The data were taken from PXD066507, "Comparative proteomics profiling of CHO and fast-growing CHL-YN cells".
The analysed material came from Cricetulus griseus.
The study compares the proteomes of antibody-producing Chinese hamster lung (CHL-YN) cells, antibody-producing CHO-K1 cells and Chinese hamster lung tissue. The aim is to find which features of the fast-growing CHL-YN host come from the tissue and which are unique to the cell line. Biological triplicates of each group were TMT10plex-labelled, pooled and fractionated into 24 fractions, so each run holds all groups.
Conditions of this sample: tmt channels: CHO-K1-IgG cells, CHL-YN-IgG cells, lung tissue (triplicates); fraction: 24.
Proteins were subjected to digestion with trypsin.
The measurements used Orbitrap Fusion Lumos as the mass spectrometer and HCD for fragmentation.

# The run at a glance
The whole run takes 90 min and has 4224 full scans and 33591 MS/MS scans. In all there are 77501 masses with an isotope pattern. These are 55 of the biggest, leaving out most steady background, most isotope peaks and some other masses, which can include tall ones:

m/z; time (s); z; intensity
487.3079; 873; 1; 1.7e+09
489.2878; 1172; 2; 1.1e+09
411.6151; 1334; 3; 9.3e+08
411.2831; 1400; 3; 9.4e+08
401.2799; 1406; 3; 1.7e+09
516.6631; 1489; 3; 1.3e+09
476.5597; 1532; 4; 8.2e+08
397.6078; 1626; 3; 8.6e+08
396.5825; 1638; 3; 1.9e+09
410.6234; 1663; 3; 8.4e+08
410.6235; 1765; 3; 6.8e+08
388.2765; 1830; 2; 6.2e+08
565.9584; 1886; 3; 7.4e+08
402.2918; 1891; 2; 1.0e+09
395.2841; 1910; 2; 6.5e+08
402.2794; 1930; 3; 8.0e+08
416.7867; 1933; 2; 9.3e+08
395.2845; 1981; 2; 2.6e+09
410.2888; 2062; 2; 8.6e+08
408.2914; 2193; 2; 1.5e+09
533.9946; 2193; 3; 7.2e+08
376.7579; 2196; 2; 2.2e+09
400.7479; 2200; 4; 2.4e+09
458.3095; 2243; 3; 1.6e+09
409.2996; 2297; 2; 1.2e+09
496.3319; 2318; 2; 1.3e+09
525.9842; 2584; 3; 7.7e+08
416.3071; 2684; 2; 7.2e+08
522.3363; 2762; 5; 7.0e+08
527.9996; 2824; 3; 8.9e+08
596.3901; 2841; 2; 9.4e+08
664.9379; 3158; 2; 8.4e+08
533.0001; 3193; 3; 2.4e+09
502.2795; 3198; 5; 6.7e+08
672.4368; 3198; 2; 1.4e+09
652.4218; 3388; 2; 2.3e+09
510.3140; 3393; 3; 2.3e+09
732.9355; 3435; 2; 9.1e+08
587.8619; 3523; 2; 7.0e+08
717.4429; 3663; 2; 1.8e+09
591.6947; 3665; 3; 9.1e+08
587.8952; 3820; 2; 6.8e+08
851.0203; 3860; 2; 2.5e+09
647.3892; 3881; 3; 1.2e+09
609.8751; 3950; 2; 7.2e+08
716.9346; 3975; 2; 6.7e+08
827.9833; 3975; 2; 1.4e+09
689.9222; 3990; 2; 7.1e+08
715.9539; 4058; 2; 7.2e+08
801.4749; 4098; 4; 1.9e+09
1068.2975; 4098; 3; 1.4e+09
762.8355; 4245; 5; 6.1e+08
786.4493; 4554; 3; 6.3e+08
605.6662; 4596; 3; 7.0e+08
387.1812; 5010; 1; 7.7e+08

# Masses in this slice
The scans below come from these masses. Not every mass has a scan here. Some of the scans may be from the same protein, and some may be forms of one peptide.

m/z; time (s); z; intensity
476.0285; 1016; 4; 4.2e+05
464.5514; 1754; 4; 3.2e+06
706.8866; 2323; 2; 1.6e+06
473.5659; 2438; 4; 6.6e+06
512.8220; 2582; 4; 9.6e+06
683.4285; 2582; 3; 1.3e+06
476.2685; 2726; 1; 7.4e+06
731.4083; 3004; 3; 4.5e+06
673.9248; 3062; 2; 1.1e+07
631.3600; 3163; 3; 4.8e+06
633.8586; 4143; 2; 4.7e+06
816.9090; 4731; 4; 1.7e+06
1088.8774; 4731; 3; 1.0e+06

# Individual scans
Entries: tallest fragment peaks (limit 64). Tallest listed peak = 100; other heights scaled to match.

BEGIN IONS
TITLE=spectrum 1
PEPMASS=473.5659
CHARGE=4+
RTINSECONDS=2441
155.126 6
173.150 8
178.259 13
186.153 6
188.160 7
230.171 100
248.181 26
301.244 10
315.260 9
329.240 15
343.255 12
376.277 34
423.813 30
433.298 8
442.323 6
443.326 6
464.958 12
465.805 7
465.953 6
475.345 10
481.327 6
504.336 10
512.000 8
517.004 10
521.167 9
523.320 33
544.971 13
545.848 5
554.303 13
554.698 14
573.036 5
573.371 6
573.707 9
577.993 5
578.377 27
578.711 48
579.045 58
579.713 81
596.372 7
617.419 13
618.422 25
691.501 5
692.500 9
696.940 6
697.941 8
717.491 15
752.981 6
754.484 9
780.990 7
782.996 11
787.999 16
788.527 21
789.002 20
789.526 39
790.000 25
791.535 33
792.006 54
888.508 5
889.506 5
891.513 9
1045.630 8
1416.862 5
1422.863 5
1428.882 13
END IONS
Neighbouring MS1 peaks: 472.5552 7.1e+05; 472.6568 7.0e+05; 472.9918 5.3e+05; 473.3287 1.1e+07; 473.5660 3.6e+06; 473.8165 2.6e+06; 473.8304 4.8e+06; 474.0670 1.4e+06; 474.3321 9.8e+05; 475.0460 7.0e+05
Assignment: [TMT6plex]-IK[TMT6plex]TEDIK[TMT6plex]K[TMT6plex]
Estimated confidence: 0.99
Runners-up: -
Annotated peaks: y1 at 376.28 | y3^2 at 423.81 | y4^2 at 481.33 | y5^2 at 545.85 | y6^2 at 596.37 | y7^3 at 517.00 | b1 at 343.26 | b4^2 at 465.81 | b5 at 1045.63 | b5^2 at 523.32 | a1 at 315.26 | cleaved tag at 230.17

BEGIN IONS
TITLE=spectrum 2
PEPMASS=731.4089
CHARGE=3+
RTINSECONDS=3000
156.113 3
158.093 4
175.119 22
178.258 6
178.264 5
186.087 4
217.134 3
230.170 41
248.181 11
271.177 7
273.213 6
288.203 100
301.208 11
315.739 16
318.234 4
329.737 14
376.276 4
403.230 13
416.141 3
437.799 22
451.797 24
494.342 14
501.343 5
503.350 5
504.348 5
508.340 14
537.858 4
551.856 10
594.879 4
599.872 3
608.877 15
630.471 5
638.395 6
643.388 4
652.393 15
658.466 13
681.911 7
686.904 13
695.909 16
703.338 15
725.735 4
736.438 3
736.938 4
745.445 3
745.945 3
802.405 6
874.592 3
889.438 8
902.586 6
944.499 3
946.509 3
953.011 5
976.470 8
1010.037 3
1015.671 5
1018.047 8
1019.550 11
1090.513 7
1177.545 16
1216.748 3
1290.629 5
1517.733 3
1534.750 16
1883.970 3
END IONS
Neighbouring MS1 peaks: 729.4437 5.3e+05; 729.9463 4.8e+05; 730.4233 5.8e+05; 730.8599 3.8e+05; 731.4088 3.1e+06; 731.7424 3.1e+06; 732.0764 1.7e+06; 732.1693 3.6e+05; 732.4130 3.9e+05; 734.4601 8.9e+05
Assignment: [TMT6plex]-AK[TMT6plex]PFLSNSSVGQDDIR
Estimated confidence: 0.99
Runners-up: -
Annotated peaks: y1 at 175.12 | y2 at 288.20 | y3 at 403.23 | y6 at 703.34 | y7 at 802.41 | y8 at 889.44 | y9 at 976.47 | y10 at 1090.51 | y11 at 1177.55 | y12 at 1290.63 | y14 at 1534.75 | y15^2 at 946.51 | b1 at 301.21 | b2 at 658.47 | b2^2 at 329.74 | b4 at 902.59 | b4^2 at 451.80 | b5 at 1015.67 | b5^2 at 508.34 | b6^2 at 551.86 | b7 at 1216.75 | b7^2 at 608.88 | b8^2 at 652.39 | b9^2 at 695.91 | b10^2 at 745.45 | b14^2 at 953.01 | y1-17 at 158.09 | y2-17 at 271.18 | y14-17 at 1517.73 | b7-18^2 at 599.87 | b8-18^2 at 643.39 | b9-18^2 at 686.90 | b10-18^2 at 736.44 | b14-17^2 at 944.50 | a1 at 273.21 | a2 at 630.47 | a4 at 874.59 | precursor-17^3 at 725.74 | int GQ at 186.09 | int GQDD at 416.14 | cleaved tag at 230.17 | b10-18^2 isotope at 736.94 | b10^2 isotope at 745.95

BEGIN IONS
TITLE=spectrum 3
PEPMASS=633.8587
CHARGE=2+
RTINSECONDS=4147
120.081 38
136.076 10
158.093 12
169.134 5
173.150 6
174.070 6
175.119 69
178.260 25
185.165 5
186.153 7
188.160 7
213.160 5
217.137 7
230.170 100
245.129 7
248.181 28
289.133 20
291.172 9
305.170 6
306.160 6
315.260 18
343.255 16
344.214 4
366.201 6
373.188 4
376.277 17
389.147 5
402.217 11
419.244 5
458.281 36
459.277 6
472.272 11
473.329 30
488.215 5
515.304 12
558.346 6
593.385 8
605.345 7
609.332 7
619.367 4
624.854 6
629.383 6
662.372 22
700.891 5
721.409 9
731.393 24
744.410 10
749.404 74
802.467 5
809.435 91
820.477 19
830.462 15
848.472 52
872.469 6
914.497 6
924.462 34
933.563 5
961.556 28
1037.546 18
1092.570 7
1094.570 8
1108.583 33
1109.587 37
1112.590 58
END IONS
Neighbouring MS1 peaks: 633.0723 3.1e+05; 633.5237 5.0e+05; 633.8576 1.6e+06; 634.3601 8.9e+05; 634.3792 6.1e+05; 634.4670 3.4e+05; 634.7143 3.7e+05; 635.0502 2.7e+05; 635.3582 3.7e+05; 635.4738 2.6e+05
Assignment: [TMT6plex]-LDGFSVLMR
Estimated confidence: 0.99
Runners-up: -
Annotated peaks: y1 at 175.12 | y2 at 306.16 | y3 at 419.24 | y5 at 605.35 | y7 at 809.44 | y8 at 924.46 | b1 at 343.26 | b2 at 458.28 | b3 at 515.30 | b4 at 662.37 | b5 at 749.40 | b6 at 848.47 | b7 at 961.56 | y1-17 at 158.09 | y2-17 at 289.13 | y3-17 at 402.22 | b5-18 at 731.39 | b6-18 at 830.46 | a1 at 315.26 | a5 at 721.41 | a6 at 820.48 | a7 at 933.56 | precursor-18^2 at 624.85 | int VL-28 at 185.17 | int VL at 213.16 | imm F at 120.08 | cleaved tag at 230.17

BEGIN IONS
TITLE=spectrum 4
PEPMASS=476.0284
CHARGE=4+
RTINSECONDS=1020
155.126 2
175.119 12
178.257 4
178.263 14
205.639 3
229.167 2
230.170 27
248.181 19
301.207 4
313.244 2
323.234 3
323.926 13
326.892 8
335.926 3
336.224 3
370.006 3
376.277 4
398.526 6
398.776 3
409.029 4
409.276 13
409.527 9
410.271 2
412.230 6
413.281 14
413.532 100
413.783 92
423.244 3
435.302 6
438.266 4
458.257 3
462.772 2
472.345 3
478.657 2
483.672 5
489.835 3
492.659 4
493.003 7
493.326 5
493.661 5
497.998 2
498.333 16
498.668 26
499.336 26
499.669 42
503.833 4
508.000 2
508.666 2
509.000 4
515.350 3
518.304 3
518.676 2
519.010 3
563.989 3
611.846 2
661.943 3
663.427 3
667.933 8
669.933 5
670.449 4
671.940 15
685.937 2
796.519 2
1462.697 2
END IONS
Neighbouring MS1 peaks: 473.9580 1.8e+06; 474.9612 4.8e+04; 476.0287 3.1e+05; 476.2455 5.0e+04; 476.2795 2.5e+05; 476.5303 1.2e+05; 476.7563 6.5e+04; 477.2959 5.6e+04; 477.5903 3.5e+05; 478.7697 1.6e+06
Assignment: not identified

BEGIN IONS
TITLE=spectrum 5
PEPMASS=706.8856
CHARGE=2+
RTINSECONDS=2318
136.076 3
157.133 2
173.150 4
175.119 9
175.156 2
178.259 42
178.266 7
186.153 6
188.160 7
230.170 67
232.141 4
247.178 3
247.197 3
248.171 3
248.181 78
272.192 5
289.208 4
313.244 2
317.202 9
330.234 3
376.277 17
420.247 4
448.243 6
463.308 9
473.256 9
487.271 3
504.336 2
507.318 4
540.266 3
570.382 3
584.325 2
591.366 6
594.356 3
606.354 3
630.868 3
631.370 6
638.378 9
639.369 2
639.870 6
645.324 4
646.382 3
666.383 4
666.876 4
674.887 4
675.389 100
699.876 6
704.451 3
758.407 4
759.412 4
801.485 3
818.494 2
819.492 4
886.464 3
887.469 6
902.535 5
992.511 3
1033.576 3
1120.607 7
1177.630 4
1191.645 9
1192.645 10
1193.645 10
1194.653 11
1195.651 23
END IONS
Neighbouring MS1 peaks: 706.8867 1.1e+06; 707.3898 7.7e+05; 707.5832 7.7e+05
Assignment: [TMT6plex]-SMM[Oxidation]NLQSK[TMT6plex]
Estimated confidence: 0.90
Runners-up: -
Annotated peaks: y1 at 376.28 | y2 at 463.31 | y3 at 591.37 | y4 at 704.45 | y5 at 818.49 | b1 at 317.20 | b2 at 448.24 | b4-64 at 645.32 | b5-64 at 758.41 | b6-64 at 886.46 | a1 at 289.21 | a2 at 420.25 | precursor-64^2 at 674.89 | cleaved tag at 230.17

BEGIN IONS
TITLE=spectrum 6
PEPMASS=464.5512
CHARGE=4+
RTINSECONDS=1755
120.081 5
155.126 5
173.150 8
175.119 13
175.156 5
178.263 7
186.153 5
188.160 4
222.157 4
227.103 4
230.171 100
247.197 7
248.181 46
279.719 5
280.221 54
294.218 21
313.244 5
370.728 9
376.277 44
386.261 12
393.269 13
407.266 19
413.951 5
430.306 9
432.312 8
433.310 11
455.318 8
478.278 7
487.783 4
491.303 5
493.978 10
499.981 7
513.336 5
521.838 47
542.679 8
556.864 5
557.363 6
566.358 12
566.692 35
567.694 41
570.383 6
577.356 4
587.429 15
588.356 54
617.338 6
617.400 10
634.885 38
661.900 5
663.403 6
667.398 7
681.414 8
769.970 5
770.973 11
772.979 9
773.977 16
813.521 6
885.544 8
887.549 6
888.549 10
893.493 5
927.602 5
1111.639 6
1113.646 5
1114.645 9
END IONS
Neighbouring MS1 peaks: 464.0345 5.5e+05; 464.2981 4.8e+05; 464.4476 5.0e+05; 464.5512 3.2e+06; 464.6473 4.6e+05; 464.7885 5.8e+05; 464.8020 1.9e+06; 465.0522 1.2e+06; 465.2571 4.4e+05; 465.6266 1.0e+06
Assignment: [TMT6plex]-K[TMT6plex]PEPK[TMT6plex]PDK[TMT6plex]
Estimated confidence: 0.99
Runners-up: -
Annotated peaks: y1 at 376.28 | y2 at 491.30 | y3 at 588.36 | y5^2 at 521.84 | y7^2 at 634.89 | b1 at 587.43 | b1^2 at 294.22 | b3 at 813.52 | b3^2 at 407.27 | b7^3 at 493.98 | y4-18 at 927.60 | y6-18^2 at 577.36 | int PK[TMT6plex]PD at 667.40 | int PEPK[TMT6plex] at 681.41 | int PEPK[TMT6plex]PD at 893.49 | cleaved tag at 230.17

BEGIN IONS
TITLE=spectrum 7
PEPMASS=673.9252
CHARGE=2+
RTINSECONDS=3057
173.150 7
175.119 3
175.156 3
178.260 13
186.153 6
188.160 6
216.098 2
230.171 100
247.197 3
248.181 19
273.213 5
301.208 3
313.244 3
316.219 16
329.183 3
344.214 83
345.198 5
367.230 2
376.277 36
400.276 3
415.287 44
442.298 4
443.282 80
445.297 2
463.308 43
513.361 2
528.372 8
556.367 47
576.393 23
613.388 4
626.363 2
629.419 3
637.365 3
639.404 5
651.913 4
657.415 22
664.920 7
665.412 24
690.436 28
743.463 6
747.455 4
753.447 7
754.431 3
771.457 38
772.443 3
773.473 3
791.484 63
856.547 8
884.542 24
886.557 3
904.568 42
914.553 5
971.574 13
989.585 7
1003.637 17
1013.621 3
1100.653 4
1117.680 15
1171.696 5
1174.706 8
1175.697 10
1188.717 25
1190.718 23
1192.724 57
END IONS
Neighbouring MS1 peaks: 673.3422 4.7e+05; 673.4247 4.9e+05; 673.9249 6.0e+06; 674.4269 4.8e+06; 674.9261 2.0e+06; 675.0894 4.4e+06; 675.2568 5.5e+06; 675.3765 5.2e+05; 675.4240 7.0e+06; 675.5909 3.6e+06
Assignment: [TMT6plex]-NVITNLSK[TMT6plex]
Estimated confidence: 0.99
Runners-up: -
Annotated peaks: y1 at 376.28 | y2 at 463.31 | y3 at 576.39 | y4 at 690.44 | y5 at 791.48 | y6 at 904.57 | y7 at 1003.64 | b1 at 344.21 | b2 at 443.28 | b3 at 556.37 | b4 at 657.42 | b5 at 771.46 | b6 at 884.54 | b7 at 971.57 | y2-18 at 445.30 | y5-18 at 773.47 | y6-18 at 886.56 | b4-18 at 639.40 | b5-18 at 753.45 | b5-17 at 754.43 | a1 at 316.22 | a2 at 415.29 | a3 at 528.37 | a4 at 629.42 | a5 at 743.46 | a6 at 856.55 | precursor-18^2 at 664.92 | precursor-17^2 at 665.41 | int TN at 216.10 | int ITN at 329.18 | cleaved tag at 230.17

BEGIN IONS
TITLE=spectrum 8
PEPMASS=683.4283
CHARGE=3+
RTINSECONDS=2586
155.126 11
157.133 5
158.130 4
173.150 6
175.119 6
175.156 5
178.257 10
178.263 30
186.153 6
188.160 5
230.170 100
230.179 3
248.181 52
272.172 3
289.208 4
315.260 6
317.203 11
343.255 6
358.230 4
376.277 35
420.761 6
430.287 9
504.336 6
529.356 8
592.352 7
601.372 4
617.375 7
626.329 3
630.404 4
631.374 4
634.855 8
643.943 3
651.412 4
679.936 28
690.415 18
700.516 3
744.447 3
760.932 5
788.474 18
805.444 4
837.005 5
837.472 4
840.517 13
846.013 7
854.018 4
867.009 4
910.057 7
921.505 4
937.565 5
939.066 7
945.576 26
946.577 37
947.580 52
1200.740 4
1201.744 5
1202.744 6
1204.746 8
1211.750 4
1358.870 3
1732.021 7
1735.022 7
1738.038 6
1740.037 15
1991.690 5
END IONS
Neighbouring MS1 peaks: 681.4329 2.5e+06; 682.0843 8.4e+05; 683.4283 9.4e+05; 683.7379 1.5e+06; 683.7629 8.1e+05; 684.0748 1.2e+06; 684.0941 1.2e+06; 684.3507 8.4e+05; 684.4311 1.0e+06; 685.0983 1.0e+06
Assignment: [TMT6plex]-IK[TMT6plex]GEK[TMT6plex]DWQK[TMT6plex]
Estimated confidence: 0.99
Runners-up: -
Annotated peaks: y1 at 376.28 | y2 at 504.34 | y3 at 690.42 | y4 at 805.44 | b1 at 343.26 | b2 at 700.52 | b6 at 1358.87 | b6^2 at 679.94 | b8^2 at 837.01 | a1 at 315.26 | cleaved tag at 230.17

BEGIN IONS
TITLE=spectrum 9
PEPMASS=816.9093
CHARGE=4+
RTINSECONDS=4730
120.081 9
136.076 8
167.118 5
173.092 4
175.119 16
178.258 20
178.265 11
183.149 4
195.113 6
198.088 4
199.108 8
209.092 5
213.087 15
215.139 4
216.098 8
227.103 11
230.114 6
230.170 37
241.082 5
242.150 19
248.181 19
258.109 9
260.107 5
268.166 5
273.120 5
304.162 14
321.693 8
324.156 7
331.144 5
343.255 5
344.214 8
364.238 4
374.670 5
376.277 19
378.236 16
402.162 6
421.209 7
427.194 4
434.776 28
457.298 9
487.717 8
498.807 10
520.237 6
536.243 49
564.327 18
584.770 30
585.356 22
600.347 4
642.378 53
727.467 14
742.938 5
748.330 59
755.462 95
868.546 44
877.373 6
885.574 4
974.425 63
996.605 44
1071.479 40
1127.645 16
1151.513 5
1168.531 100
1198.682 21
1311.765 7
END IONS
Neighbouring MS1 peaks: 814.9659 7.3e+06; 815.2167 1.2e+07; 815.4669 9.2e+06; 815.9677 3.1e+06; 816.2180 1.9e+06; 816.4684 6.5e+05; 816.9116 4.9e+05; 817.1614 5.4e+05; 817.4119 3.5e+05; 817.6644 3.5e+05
Assignment: [TMT6plex]-NLQGLLQMAITAGSQEPDPPPEPMSEER
Estimated confidence: 0.99
Runners-up: -
Annotated peaks: y1 at 175.12 | y2 at 304.16 | y4 at 520.24 | y6 at 748.33 | y6^2 at 374.67 | y7 at 877.37 | y8 at 974.43 | y8^2 at 487.72 | y9 at 1071.48 | y9^2 at 536.24 | y10 at 1168.53 | y10^2 at 584.77 | b1 at 344.21 | b2 at 457.30 | b3 at 585.36 | b4 at 642.38 | b5 at 755.46 | b6 at 868.55 | b7 at 996.61 | b8 at 1127.65 | b9 at 1198.68 | b10 at 1311.77 | y10-17 at 1151.51 | a5 at 727.47 | int PP-28 at 167.12 | int TA at 173.09 | int PP at 195.11 | int SQ-18 at 198.09 | int EP-28 at 199.11 | int EP-18 at 209.09 | int PD at 213.09 | int IT at 215.14 | int SQ at 216.10 | int EP at 227.10 | int TAG at 230.11 | int LQ at 242.15 | int QE at 258.11 | int QM at 260.11 | int GSQ at 273.12 | int PPE at 324.16 | int QMA at 331.14 | int GSQE at 402.16 | int PPPE at 421.21 | cleaved tag at 230.17

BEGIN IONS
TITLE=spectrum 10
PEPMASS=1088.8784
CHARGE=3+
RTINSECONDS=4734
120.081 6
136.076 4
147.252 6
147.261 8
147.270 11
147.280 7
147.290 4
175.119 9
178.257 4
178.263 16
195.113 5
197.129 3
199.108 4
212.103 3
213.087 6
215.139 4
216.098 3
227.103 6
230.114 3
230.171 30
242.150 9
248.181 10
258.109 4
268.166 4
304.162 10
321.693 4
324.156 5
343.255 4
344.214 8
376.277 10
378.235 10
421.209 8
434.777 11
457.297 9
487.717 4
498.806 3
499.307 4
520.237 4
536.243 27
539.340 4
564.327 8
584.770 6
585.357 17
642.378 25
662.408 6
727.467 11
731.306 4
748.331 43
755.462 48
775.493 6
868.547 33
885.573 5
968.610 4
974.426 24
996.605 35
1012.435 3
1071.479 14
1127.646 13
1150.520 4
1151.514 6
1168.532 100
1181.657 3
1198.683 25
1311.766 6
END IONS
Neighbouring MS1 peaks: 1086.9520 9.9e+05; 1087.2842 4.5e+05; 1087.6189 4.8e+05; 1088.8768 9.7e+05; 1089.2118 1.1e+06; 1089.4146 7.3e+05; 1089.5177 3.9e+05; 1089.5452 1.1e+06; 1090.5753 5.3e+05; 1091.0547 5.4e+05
Same neutral mass as scan 9, at another charge and at about the same time. Shared peaks include that scan's y4, y6, y8, y8^2, y9, y9^2, y10 and y10^2.
Assignment: [TMT6plex]-NLQGLLQMAITAGSQEPDPPPEPMSEER
Estimated confidence: 0.99
Runners-up: -
Annotated peaks: y1 at 175.12 | y2 at 304.16 | y4 at 520.24 | y6 at 748.33 | y8 at 974.43 | y8^2 at 487.72 | y9 at 1071.48 | y9^2 at 536.24 | y10 at 1168.53 | y10^2 at 584.77 | b1 at 344.21 | b2 at 457.30 | b3 at 585.36 | b4 at 642.38 | b5 at 755.46 | b6 at 868.55 | b7 at 996.61 | b8 at 1127.65 | b9 at 1198.68 | b10 at 1311.77 | y6-17 at 731.31 | y10-18 at 1150.52 | y10-17 at 1151.51 | b9-17 at 1181.66 | a5 at 727.47 | a7 at 968.61 | int PP at 195.11 | int IT-18 at 197.13 | int EP-28 at 199.11 | int TAG-18 at 212.10 | int PD at 213.09 | int IT at 215.14 | int SQ at 216.10 | int EP at 227.10 | int TAG at 230.11 | int LQ at 242.15 | int QE at 258.11 | int PPE at 324.16 | int PPPE at 421.21 | cleaved tag at 230.17

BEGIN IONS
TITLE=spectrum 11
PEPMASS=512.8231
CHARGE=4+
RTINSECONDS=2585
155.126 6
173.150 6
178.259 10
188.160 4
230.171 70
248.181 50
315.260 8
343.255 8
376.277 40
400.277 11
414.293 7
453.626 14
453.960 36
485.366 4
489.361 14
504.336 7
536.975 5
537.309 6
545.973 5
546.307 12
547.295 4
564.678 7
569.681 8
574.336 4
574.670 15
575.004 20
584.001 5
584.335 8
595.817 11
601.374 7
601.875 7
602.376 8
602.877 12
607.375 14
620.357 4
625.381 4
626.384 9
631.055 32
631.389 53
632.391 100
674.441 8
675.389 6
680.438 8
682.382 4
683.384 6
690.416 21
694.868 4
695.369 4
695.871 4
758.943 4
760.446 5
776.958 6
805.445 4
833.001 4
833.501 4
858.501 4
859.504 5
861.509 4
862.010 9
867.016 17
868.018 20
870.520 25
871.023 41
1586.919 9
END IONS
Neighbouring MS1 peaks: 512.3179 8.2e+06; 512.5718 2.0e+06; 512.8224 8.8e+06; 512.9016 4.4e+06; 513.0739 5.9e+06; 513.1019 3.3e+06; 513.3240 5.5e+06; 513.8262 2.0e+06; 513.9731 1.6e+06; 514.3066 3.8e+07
The same neutral mass as scan 8, in a different charge state and at about the same time. The peaks in common include that scan's b1, y1, y2, y3 and y4.
Assignment: [TMT6plex]-IK[TMT6plex]GEK[TMT6plex]DWQK[TMT6plex]
Estimated confidence: 0.90
Runners-up: -
Annotated peaks: y1 at 376.28 | y2 at 504.34 | y3 at 690.42 | y4 at 805.45 | b1 at 343.26 | b6^3 at 453.63 | a1 at 315.26 | cleaved tag at 230.17

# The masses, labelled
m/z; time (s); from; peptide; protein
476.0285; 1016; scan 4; unassigned; -
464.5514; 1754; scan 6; [TMT6plex]-K[TMT6plex]PEPK[TMT6plex]PDK[TMT6plex]; Sh3pxd2b
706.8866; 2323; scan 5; [TMT6plex]-SMM[Oxidation]NLQSK[TMT6plex]; TOP1
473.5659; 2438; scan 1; [TMT6plex]-IK[TMT6plex]TEDIK[TMT6plex]K[TMT6plex]; TOP1
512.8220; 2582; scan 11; [TMT6plex]-IK[TMT6plex]GEK[TMT6plex]DWQK[TMT6plex]; TOP1
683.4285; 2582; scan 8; [TMT6plex]-IK[TMT6plex]GEK[TMT6plex]DWQK[TMT6plex]; TOP1
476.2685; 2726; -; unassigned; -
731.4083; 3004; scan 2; [TMT6plex]-AK[TMT6plex]PFLSNSSVGQDDIR; Sh3pxd2b
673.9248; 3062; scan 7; [TMT6plex]-NVITNLSK[TMT6plex]; TOP1
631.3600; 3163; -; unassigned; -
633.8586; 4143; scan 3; [TMT6plex]-LDGFSVLMR; Hsp70-binding protein 1 (A0A3L7H5B7)
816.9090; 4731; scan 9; [TMT6plex]-NLQGLLQMAITAGSQEPDPPPEPMSEER; Hsp70-binding protein 1 (A0A3L7H5B7)
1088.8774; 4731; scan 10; [TMT6plex]-NLQGLLQMAITAGSQEPDPPPEPMSEER; Hsp70-binding protein 1 (A0A3L7H5B7)

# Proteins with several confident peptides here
- Scans 1, 5, 7, 8 and 11: 4 peptides of DNA topoisomerase 1 (TOP1, Q07050). These scans cover residues 154-161, 294-301, 437-445 and 645-652 of its 767 residues.
- Scans 2 and 6: 2 peptides of SH3 and PX domain-containing protein 2B (Sh3pxd2b, A0A8C2LT60). These scans cover residues 570-577 and 799-814 of its 904 residues.
- Scans 3, 9 and 10: 2 peptides of Hsp70-binding protein 1 (LOC113837251, A0A3L7H5B7). These scans cover residues 42-69 and 227-235 of its 357 residues.